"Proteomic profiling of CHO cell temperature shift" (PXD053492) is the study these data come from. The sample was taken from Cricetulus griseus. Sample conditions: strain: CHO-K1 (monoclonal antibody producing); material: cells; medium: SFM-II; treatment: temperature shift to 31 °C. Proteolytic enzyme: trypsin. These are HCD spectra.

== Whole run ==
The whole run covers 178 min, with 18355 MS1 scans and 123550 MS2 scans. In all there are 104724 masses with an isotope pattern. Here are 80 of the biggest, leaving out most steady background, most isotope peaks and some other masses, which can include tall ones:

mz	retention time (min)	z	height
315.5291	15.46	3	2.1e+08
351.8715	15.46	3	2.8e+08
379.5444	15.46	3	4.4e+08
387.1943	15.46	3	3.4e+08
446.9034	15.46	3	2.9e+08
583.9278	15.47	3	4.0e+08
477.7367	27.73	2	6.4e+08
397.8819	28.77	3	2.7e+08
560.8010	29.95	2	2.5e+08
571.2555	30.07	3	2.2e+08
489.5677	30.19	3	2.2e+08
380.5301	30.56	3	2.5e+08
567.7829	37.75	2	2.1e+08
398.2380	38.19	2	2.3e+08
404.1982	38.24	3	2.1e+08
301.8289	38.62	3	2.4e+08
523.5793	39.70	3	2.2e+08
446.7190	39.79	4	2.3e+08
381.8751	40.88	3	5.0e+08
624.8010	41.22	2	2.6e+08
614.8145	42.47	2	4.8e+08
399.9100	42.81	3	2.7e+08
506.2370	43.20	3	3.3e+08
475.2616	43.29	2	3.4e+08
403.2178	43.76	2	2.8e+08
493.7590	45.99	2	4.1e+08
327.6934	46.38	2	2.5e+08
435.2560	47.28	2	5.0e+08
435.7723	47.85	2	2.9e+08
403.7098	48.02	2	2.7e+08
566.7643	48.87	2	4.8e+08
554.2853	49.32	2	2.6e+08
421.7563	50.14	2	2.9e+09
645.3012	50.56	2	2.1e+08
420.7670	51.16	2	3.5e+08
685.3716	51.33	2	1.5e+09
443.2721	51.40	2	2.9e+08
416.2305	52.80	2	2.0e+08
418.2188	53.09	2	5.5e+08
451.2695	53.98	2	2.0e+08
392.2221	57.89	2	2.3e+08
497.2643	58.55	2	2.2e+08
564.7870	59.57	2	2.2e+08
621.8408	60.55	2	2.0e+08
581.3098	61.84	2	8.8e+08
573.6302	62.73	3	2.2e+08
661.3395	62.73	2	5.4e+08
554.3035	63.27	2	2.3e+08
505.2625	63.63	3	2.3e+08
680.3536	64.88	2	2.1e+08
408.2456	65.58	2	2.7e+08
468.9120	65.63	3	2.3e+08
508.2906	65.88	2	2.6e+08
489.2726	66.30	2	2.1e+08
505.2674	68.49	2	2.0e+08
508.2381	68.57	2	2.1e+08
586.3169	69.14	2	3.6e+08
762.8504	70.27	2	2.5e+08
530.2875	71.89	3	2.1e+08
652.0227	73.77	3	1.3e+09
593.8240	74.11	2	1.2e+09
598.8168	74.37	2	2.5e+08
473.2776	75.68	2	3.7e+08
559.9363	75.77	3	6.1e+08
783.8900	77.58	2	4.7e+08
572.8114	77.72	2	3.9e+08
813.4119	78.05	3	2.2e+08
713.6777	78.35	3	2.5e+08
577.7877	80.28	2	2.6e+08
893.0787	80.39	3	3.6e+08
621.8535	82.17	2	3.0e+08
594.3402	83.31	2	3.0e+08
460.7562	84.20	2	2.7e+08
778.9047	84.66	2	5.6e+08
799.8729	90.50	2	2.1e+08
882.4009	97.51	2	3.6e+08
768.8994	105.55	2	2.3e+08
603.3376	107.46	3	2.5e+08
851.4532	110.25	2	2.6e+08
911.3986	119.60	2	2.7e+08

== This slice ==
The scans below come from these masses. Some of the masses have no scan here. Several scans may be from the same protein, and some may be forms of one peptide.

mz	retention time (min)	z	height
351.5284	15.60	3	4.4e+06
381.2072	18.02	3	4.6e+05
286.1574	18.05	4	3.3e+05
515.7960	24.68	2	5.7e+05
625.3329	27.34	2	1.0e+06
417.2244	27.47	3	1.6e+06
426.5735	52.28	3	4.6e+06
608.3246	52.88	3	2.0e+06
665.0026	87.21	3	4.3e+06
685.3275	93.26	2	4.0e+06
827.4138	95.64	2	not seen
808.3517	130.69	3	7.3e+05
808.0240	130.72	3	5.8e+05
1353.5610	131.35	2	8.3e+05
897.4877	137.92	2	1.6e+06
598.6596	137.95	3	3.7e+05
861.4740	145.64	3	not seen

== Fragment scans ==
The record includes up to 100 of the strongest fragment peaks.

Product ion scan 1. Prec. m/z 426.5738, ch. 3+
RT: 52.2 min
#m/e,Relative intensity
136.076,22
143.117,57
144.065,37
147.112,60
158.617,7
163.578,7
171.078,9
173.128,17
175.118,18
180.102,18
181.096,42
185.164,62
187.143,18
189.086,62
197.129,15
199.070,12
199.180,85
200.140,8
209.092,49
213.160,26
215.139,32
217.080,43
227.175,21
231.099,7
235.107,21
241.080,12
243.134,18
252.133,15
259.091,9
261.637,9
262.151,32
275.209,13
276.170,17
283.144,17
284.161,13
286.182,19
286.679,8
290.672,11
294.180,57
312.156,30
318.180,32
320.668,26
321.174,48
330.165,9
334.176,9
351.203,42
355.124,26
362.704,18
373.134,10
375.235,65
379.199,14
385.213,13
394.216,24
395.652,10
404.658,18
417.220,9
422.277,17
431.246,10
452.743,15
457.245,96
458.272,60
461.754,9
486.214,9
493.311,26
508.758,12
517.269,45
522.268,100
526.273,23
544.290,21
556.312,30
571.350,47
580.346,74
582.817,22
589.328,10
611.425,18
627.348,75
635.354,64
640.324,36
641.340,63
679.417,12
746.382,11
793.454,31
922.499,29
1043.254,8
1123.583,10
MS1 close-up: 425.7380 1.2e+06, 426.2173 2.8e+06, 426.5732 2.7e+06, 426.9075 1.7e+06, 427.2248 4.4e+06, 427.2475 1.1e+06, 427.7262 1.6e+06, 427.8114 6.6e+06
Putative peptide: LLEENVSAFKK
How sure: 0.99
From: Structural maintenance of chromosomes protein (Smc4, A0A8C2MZE3)
Fragment assignments:
147.112: y1
199.180: a2
227.175: b2
275.209: y2
290.672: y5++
355.124: int(EEN-H2O)
373.134: int(EEN)
422.277: y3
452.743: y8-H2O++
461.754: y8++
493.311: y4
517.269: y9-H2O++
526.273: y9++
580.346: y5
582.817: y10++
679.417: y6
793.454: y7
922.499: y8

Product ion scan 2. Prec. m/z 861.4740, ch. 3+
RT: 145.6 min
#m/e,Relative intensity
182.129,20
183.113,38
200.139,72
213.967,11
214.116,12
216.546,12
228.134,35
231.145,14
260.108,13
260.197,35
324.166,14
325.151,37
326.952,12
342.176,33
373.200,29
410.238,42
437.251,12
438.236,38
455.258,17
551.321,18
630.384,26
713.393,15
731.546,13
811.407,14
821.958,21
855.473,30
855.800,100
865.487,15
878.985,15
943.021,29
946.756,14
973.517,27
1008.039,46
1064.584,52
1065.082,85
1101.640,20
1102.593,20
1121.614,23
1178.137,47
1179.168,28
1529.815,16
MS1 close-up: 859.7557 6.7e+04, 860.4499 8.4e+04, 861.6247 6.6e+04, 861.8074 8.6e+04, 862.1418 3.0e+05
Putative peptide: QVNILMQLLDEALKEVDQIELK
How sure: 0.90
From: Exocyst complex component 1 (H671_1g3558, A0A061IHG8)
Fragment assignments:
200.139: a2
214.116: int(VN)
228.134: b2
260.108: int(MQ)
260.197: y2
324.166: b3-H2O
325.151: b3-NH3
342.176: b3
437.251: b4-H2O
438.236: b4-NH3
455.258: b4
551.321: y9++
630.384: y5
821.958: y14++
855.473: precursor-H2O+++
855.800: precursor-NH3+++
973.517: y8
1008.039: y17++
1064.584: y18++
1065.082: y18++ iso1
1178.137: y20++
1529.815: y13

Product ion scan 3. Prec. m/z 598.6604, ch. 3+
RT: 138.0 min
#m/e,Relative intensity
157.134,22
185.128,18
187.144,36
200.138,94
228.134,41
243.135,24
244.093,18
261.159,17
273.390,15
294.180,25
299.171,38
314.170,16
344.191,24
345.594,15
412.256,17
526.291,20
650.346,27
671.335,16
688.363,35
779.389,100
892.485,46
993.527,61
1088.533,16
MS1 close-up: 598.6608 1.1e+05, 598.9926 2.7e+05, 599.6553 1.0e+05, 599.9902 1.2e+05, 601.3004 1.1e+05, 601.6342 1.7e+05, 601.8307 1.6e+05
Putative peptide: NIAIEFLTLENEIFK
How sure: 0.99
From: Structural maintenance of chromosomes protein (Smc4, A0A8C2MZE3)
Fragment assignments:
157.134: int(IA-CO)
185.128: int(IA)
200.138: a2
228.134: b2
243.135: int(IE)
244.093: int(EN)
261.159: int(FL)
294.180: y2
299.171: b3
314.170: int(AIE)
412.256: b4
650.346: y5
671.335: b6-NH3
688.363: b6
779.389: y6
892.485: y7
993.527: y8

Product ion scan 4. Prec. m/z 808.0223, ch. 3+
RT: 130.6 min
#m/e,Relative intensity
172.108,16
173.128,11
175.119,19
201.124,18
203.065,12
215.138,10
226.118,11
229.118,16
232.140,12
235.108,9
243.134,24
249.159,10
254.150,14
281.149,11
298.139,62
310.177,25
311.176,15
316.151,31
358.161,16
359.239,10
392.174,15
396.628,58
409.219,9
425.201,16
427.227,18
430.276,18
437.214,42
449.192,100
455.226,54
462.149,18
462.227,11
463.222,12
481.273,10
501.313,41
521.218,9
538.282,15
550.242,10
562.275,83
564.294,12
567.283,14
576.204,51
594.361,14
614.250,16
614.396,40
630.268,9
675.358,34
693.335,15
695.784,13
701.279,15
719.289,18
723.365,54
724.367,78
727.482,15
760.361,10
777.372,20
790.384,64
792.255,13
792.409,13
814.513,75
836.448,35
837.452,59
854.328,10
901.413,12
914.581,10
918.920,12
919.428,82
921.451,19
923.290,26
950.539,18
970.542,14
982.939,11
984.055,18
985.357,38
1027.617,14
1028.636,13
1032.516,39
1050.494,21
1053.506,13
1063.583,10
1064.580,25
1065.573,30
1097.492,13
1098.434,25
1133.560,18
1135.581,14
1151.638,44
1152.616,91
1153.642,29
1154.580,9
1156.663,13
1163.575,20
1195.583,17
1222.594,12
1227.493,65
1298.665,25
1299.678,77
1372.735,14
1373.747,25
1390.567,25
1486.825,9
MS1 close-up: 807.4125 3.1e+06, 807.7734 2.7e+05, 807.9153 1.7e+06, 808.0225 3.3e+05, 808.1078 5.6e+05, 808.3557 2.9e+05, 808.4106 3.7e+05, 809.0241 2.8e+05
Putative peptide: GQTEHDEGMLEYLEDIIGC(+57.02)GR
How sure: 0.99
From: Structural maintenance of chromosomes protein (Smc4, A0A8C2MZE3)
Fragment assignments:
175.119: y1
232.140: y2
358.161: int(LED)
392.174: y3
449.192: y4
562.275: y5
614.250: b11++
675.358: y6
695.784: b12++
790.384: y7
854.328: b8
901.413: y8-H2O
919.428: y8
985.357: b9
1032.516: y9
1195.583: y10
1227.493: b11
1390.567: b12
Likely also present: DSIFSNLIGQLDYK, 2+, precursor 806.91. Ions: b2 203.065, y2 310.177, b3 316.151, y3 425.201, y6 723.365, b7 777.372, y7 836.448, y9 1063.583

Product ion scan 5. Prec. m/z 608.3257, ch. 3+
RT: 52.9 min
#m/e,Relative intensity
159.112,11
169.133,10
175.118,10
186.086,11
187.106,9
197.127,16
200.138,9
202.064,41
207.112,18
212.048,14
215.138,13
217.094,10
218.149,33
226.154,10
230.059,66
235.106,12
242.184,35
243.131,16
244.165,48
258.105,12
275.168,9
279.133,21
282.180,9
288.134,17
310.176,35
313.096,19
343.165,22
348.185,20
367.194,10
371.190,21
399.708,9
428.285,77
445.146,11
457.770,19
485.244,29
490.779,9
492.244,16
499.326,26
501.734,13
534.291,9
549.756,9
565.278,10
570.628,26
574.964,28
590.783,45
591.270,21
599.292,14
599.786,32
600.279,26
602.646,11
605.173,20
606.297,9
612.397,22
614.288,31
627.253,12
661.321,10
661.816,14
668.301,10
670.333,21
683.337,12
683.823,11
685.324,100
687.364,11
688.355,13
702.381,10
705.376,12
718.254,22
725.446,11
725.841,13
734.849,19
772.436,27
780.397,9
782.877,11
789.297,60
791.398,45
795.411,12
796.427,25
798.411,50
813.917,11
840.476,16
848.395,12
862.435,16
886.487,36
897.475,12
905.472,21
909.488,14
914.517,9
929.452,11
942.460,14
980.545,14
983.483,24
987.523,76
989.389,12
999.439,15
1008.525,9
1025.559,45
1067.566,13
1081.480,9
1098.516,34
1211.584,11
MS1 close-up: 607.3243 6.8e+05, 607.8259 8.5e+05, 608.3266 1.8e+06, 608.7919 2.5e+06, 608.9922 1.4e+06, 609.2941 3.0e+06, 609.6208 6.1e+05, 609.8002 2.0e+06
Putative peptide: LKLEQIDGQIAEHNSK
How sure: 0.99
From: Structural maintenance of chromosomes protein (Smc4, A0A8C2MZE3)
Fragment assignments:
169.133: b3-H2O++
242.184: b2
243.131: y4++
343.165: y6++
348.185: y3
371.190: int(LEQ)
399.708: y7++
485.244: y4
492.244: y9++
549.756: y10++
570.628: y15+++
602.646: precursor-NH3+++
606.297: y11++
614.288: y5
661.321: y12-H2O++
661.816: y12-NH3++
668.301: y6-NH3
670.333: y12++
685.324: y6
725.446: b6
725.841: y13-H2O++
734.849: y13++
780.397: y7-H2O
782.877: y14-NH3++
791.398: y14++
795.411: b14++
798.411: y7
840.476: b7
983.483: y9
1008.525: b9-NH3
1025.559: b9
1081.480: y10-NH3
1098.516: y10
1211.584: y11

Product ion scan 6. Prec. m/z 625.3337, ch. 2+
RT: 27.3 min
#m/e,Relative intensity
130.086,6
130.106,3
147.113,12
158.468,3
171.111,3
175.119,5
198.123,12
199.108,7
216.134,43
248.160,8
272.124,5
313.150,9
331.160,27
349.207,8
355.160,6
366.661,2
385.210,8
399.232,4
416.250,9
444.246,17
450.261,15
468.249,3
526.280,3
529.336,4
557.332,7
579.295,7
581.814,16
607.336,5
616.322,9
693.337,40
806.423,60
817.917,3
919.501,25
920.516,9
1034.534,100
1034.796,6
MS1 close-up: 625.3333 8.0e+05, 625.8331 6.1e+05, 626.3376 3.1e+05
Putative peptide: SKDIINETTTK
How sure: 0.99
From: Structural maintenance of chromosomes protein (Smc4, A0A8C2MZE3)
Fragment assignments:
130.086: y1-NH3
147.113: y1
198.123: b2-H2O
199.108: b2-NH3
216.134: b2
248.160: y2
313.150: b3-H2O
331.160: b3
349.207: y3
416.250: a4
444.246: b4
450.261: y4
529.336: a5
557.332: b5
579.295: y5
581.814: y10++
616.322: precursor-H2O++
693.337: y6
806.423: y7
919.501: y8
1034.534: y9

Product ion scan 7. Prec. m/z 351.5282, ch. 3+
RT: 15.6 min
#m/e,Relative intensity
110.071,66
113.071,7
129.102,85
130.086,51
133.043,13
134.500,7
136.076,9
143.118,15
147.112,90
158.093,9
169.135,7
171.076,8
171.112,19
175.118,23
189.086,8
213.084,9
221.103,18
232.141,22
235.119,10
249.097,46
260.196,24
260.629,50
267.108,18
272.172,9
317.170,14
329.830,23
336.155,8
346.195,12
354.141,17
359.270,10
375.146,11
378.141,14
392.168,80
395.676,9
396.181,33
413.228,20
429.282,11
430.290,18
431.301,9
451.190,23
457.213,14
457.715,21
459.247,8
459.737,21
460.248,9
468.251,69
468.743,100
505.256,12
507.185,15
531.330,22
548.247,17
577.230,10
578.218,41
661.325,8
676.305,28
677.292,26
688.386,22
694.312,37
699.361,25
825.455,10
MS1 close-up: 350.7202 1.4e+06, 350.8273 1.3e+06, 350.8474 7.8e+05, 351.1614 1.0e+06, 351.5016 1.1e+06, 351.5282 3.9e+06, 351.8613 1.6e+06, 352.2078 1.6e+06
Putative peptide: VQHEEAVIK
How sure: 0.99
From: Structural maintenance of chromosomes protein (Smc4, A0A8C2MZE3)
Fragment assignments:
110.071: immonium H
129.102: y1-H2O
130.086: y1-NH3
147.112: y1
260.196: y2
359.270: y3
413.228: y7++
468.251: y8-H2O++
468.743: y8-NH3++
676.305: b6-H2O
677.292: b6-NH3
688.386: y6
694.312: b6
825.455: y7
Likely also present: SEHPPLC(+57.02)GR, 3+, precursor 351.50. Ions: y1 175.118, y2 232.141, b3 354.141, y3 392.168, b4 451.190, y4 505.256, b5 548.247, b6 661.325, y6 699.361

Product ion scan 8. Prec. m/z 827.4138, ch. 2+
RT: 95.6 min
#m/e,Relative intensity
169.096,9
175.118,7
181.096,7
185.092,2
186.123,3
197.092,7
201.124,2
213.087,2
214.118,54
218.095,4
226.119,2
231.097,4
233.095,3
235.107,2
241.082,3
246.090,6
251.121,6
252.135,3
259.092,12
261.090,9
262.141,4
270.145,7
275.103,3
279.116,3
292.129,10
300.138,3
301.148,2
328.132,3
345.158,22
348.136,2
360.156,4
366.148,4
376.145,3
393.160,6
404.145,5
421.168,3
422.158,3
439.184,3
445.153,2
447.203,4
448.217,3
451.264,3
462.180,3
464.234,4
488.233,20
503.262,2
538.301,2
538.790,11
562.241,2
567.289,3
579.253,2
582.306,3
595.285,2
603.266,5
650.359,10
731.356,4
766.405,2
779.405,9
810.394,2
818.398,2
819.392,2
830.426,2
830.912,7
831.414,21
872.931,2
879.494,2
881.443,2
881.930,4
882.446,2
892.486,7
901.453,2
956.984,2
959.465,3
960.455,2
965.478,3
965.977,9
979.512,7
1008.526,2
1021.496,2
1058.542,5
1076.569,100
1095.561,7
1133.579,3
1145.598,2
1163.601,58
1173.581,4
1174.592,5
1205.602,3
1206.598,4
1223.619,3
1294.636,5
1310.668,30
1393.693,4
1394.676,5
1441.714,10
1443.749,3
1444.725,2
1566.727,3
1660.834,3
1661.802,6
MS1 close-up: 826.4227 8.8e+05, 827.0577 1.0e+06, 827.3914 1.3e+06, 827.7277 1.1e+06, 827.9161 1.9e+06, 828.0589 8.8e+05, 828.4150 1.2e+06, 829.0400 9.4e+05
Putative peptide: MEVAQSELDIYLSR
How sure: 0.90
From: Structural maintenance of chromosomes protein (Smc4, A0A8C2MZE3)
Fragment assignments:
175.118: y1
233.095: a2
261.090: b2
360.156: b3
538.301: y4
766.405: y6
818.398: precursor-H2O++
879.494: y7
1008.526: y8
1095.561: y9
1205.602: y10-H2O
1206.598: y10-NH3
1223.619: y10

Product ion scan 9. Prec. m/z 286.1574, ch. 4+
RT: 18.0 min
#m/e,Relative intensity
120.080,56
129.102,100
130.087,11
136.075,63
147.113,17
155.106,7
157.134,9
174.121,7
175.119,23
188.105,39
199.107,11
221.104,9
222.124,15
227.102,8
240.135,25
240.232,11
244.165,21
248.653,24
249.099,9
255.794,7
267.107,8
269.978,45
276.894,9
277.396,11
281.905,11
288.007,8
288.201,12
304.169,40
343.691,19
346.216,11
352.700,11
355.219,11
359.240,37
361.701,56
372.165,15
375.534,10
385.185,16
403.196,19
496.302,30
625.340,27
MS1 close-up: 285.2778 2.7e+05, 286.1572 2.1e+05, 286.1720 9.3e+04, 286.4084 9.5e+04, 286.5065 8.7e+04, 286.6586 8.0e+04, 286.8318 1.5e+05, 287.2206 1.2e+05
Putative peptide: QKYPEHAIR
How sure: 0.99
From: DNA replication licensing factor MCM5 (Mcm5, A0A9J7FTT2)
Fragment assignments:
120.080: b2-H2O++
136.075: immonium Y
175.119: y1
199.107: int(PE-CO)
227.102: int(PE)
240.135: b2-NH3
248.653: y4++
249.099: int(EH-H2O)
267.107: int(EH)
281.905: precursor-NH3++++
288.201: y2
304.169: y5-H2O++
352.700: y6-H2O++
359.240: y3
361.701: y6++
403.196: b3-NH3
496.302: y4
625.340: y5

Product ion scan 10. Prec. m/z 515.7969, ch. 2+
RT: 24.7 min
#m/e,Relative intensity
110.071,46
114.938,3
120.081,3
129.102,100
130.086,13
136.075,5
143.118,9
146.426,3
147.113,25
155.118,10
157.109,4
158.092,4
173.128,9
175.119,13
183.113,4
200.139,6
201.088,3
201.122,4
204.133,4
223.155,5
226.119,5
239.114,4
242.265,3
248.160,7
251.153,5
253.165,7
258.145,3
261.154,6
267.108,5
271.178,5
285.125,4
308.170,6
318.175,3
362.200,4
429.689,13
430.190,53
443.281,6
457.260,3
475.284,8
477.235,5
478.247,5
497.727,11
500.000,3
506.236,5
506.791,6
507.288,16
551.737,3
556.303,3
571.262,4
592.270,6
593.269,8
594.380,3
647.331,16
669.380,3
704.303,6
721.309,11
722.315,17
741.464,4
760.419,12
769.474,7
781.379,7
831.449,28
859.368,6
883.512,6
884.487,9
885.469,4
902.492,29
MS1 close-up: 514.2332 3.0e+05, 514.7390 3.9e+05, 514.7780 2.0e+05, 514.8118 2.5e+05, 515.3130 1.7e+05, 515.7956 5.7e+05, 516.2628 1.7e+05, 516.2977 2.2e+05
Putative peptide: KAAIGDINTK
How sure: 0.99
From: Structural maintenance of chromosomes protein (Smc4, A0A8C2MZE3)
Fragment assignments:
129.102: y1-H2O
130.086: y1-NH3
147.113: y1
183.113: b2-NH3
200.139: b2
248.160: y2
253.165: b3-H2O
271.178: b3
362.200: y3
475.284: y4
506.791: precursor-H2O++
507.288: precursor-NH3++
556.303: b6
647.331: y6
669.380: b7
760.419: y7
831.449: y8
884.487: b9
885.469: y9-NH3
902.492: y9

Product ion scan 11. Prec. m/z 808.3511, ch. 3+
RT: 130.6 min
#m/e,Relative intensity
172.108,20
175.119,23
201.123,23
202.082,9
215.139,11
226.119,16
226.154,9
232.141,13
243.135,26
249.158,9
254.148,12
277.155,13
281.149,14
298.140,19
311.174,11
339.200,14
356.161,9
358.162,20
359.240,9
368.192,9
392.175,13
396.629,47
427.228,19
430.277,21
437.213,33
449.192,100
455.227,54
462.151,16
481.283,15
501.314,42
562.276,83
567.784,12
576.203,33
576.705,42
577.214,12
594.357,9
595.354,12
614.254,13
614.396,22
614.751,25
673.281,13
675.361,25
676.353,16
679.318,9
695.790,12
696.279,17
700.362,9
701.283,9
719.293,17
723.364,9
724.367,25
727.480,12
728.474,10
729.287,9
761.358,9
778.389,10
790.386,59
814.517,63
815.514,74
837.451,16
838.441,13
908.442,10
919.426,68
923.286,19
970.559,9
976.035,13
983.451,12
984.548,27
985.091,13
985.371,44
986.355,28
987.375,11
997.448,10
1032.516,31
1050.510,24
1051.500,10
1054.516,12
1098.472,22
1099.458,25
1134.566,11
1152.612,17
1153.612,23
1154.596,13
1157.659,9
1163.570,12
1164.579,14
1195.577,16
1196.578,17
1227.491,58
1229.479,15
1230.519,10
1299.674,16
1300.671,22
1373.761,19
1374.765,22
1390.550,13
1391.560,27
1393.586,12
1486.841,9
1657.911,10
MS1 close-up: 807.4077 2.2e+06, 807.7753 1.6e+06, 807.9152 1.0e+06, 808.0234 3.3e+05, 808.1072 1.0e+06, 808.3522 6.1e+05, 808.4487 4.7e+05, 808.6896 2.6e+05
Putative peptide: GQTEHDEGMLEYLEDIIGC(+57.02)GR selected as M+1
How sure: 0.85
From: Structural maintenance of chromosomes protein (Smc4, A0A8C2MZE3)
Fragment assignments:
175.119: y1
232.141: y2
358.162: int(LED)
392.175: y3
449.192: y4
562.276: y5
614.254: b11++
614.751: b11++ iso1
675.361: y6
695.790: b12++
790.386: y7
919.426: y8
985.371: b9
1032.516: y9
1195.577: y10
1196.578: y10 iso1
1227.491: b11
1390.550: b12
1391.560: b12 iso1

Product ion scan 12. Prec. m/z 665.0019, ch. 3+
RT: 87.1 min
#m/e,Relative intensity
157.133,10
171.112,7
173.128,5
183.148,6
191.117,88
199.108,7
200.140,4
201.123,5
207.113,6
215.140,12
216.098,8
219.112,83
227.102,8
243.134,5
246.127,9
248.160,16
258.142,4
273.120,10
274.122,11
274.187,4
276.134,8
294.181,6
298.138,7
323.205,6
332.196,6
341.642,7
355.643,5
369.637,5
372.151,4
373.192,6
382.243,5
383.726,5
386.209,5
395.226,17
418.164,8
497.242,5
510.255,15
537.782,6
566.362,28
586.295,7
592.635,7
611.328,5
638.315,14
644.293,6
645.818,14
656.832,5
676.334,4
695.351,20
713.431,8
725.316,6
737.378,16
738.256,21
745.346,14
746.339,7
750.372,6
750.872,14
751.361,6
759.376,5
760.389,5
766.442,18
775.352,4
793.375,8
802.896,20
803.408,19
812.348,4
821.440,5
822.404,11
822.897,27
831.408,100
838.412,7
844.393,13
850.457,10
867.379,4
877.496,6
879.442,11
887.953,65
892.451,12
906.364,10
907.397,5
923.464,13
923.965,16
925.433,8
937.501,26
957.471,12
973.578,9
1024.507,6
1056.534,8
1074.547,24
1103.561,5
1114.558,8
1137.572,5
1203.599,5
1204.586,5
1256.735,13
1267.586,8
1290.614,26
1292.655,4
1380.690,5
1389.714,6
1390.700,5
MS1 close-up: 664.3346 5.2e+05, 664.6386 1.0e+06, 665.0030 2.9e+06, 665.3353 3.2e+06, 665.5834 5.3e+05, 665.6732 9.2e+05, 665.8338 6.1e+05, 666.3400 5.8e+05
Putative peptide: FAIGSQVSEHSIVQDFTK
How sure: 0.99
From: DNA replication licensing factor MCM5 (Mcm5, A0A9J7FTT2)
Fragment assignments:
171.112: int(IG)
173.128: int(SI-CO)
191.117: a2
201.123: int(SI)
216.098: int(SQ)
219.112: b2
248.160: y2
258.142: int(IGS)
273.120: int(GSQ)
332.196: b3
395.226: y3
510.255: y4
537.782: y9++
586.295: b6-H2O
638.315: y5
645.818: y11++
695.351: y12++
737.378: y6
750.372: y13-H2O++
750.872: y13-NH3++
759.376: y13++
802.896: y14++
822.404: y15-H2O++
822.897: y15-NH3++
831.408: y15++
850.457: y7
879.442: y16-NH3++
887.953: y16++
923.464: y17++
923.965: b17++
937.501: y8
1056.534: y9-H2O
1074.547: y9
1203.599: y10
1290.614: y11
1389.714: y12

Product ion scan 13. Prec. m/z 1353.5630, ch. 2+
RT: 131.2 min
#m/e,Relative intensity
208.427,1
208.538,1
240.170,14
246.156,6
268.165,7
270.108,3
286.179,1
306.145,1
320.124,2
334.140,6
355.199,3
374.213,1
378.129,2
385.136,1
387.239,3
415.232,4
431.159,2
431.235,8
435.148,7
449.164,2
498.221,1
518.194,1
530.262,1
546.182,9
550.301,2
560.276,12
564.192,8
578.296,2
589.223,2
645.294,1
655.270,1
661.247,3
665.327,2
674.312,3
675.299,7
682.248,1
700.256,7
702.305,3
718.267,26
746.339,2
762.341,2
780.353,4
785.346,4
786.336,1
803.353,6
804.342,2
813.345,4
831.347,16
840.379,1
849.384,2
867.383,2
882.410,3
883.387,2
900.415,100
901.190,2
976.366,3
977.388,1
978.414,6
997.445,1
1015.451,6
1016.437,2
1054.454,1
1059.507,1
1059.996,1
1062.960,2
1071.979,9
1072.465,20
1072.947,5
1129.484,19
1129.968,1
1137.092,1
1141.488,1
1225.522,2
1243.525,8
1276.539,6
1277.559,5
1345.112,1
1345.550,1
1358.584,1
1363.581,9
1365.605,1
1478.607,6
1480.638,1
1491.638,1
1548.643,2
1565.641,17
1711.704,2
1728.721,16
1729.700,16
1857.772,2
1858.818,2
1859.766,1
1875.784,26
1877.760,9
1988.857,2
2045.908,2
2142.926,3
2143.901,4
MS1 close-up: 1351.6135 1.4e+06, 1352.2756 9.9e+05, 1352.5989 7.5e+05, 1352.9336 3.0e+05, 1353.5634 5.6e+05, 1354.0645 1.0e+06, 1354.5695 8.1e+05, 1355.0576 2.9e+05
Putative peptide: (+42.01)-SGFDDPGIFYSDSFGGDPGADEGQAR
How sure: 0.99
From: DNA replication licensing factor MCM5 (Mcm5, A0A9J7FTT2)
Fragment assignments:
246.156: y2
268.165: int(PGI)
270.108: int(DPG)
306.145: a3
320.124: int(GFD)
334.140: b3
374.213: y3
378.129: int(FDD)
385.136: int(DDPG)
415.232: int(PGIF)
431.159: b4-H2O
431.235: y4
435.148: int(GFDD)
449.164: b4
546.182: b5-H2O
560.276: y5
564.192: b5
578.296: int(PGIFY)
661.247: b6
665.327: int(PGIFYS)
675.299: y6
700.256: b7-H2O
718.267: b7
746.339: y7
785.346: y8-H2O
786.336: y8-NH3
803.353: y8
813.345: b8-H2O
831.347: b8
882.410: y9-H2O
883.387: y9-NH3
900.415: y9
978.414: b9
997.445: y10-H2O
1015.451: y10
1054.454: y11-H2O
1062.960: y21-H2O++
1071.979: y21++
1072.465: y11
1129.484: y12
1141.488: b10
1276.539: y13
1363.581: y14
1478.607: y15
1565.641: y16
1711.704: y17-NH3
1728.721: y17
1857.772: y18-H2O
1875.784: y18
1988.857: y19
2045.908: y20
2142.926: y21

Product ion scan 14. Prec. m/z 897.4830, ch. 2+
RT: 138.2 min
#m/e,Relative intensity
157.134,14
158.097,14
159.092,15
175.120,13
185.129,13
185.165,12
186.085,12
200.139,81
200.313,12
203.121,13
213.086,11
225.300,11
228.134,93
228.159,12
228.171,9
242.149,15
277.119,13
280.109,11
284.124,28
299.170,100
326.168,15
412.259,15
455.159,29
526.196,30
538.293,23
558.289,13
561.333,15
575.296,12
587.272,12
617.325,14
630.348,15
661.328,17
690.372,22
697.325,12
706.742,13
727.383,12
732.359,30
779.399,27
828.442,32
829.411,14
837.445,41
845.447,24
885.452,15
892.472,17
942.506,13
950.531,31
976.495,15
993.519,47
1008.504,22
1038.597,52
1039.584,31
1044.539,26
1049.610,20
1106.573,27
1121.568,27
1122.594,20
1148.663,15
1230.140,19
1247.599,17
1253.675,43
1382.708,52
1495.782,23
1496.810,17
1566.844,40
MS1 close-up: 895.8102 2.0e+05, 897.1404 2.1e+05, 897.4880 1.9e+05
Same neutral mass as scan 3, in a different charge state and at about the same time. Shared peaks include that scan's b2, b3, b4, y6, y7 and y8.
Putative peptide: NIAIEFLTLENEIFK
How sure: 0.99
From: Structural maintenance of chromosomes protein (Smc4, A0A8C2MZE3)
Fragment assignments:
200.139: a2
228.134: b2
299.170: b3
412.259: b4
779.399: y6
892.472: y7
976.495: y8-NH3
993.519: y8
1253.675: y10
1382.708: y11
1495.782: y12
1566.844: y13

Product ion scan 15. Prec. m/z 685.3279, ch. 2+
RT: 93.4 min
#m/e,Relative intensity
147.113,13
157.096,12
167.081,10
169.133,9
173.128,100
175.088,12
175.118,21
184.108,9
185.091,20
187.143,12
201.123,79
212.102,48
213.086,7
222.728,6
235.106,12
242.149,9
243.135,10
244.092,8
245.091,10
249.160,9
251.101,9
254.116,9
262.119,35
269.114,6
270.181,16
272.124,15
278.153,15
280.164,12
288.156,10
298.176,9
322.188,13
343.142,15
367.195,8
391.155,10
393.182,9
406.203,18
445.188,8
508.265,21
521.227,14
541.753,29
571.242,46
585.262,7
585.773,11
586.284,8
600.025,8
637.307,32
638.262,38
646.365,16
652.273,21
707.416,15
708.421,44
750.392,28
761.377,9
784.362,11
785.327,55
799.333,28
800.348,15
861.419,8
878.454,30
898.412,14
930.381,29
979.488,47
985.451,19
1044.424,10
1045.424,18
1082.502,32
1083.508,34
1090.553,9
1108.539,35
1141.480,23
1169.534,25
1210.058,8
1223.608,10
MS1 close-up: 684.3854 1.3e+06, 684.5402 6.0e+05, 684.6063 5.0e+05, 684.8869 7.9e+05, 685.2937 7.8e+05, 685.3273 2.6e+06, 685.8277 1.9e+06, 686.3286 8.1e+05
Putative peptide: SISPSIFGGMDMK
How sure: 0.99
From: DNA replication licensing factor MCM5 (Mcm5, A0A9J7FTT2)
Fragment assignments:
147.113: y1
173.128: a2
201.123: b2
254.116: int(SPS-H2O)
262.119: int(FGG)
272.124: int(SPS)
278.153: y2
280.164: int(ISP-H2O)
288.156: b3
298.176: int(ISP)
367.195: b4-H2O
393.182: y3
541.753: y10++
585.262: y11++
638.262: y6
785.327: y7
898.412: y8
985.451: y9
1082.502: y10
1083.508: y10 iso1
1169.534: y11

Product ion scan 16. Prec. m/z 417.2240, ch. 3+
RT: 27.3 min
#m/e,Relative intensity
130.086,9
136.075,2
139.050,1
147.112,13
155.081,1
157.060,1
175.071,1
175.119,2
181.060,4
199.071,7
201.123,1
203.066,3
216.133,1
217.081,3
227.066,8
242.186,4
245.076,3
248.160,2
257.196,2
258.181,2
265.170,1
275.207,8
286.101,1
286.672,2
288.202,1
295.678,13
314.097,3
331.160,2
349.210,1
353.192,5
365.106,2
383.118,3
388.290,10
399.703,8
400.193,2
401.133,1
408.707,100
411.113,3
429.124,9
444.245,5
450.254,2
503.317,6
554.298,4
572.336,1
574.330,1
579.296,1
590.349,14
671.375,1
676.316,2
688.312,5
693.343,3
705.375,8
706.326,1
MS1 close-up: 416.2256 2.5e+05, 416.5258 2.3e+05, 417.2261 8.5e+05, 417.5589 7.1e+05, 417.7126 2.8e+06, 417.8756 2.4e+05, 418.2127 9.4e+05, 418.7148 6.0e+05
Same neutral mass as scan 6, at another charge and at about the same time. Recurring here: that scan's b3, b4, y1, y2, y3, y4, y5 and y6.
Putative peptide: SKDIINETTTK
How sure: 0.90
From: Structural maintenance of chromosomes protein (Smc4, A0A8C2MZE3)
Fragment assignments:
130.086: y1-NH3
147.112: y1
216.133: b2
248.160: y2
331.160: b3
349.210: y3
444.245: b4
450.254: y4
579.296: y5
671.375: b6
676.316: y6-NH3
693.343: y6

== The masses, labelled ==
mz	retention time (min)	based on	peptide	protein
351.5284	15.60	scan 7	VQHEEAVIK	Smc4
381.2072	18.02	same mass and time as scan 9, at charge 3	QKYPEHAIR	Mcm5
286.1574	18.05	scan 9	QKYPEHAIR	Mcm5
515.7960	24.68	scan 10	KAAIGDINTK	Smc4
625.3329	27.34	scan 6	SKDIINETTTK	Smc4
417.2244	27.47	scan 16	SKDIINETTTK	Smc4
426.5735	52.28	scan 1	LLEENVSAFKK	Smc4
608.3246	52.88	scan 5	LKLEQIDGQIAEHNSK	Smc4
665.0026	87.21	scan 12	FAIGSQVSEHSIVQDFTK	Mcm5
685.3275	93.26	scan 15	SISPSIFGGMDMK	Mcm5
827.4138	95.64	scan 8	MEVAQSELDIYLSR	Smc4
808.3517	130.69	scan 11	GQTEHDEGMLEYLEDIIGC(+57.02)GR selected as M+1	Smc4
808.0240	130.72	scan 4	GQTEHDEGMLEYLEDIIGC(+57.02)GR	Smc4
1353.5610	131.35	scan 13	(+42.01)-SGFDDPGIFYSDSFGGDPGADEGQAR	Mcm5
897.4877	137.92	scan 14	NIAIEFLTLENEIFK	Smc4
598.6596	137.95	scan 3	NIAIEFLTLENEIFK	Smc4
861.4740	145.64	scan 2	QVNILMQLLDEALKEVDQIELK	Exocyst complex component 1 (A0A061IHG8)

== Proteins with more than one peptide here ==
- Scans 1, 3, 4, 5, 6, 7, 8, 10, 11, 14 and 16: 8 peptides of Structural maintenance of chromosomes protein (Smc4, A0A8C2MZE3). These scans cover residues 240-260, 301-315, 433-443, 497-510, 536-545, 796-804, 856-866 and 1014-1029 of its 1286 residues.
- Scans 9, 12, 13 and 15: 4 peptides of DNA replication licensing factor MCM5 (Mcm5, A0A9J7FTT2). These scans cover residues 37-62, 373-385 and 718-744 of its 769 residues.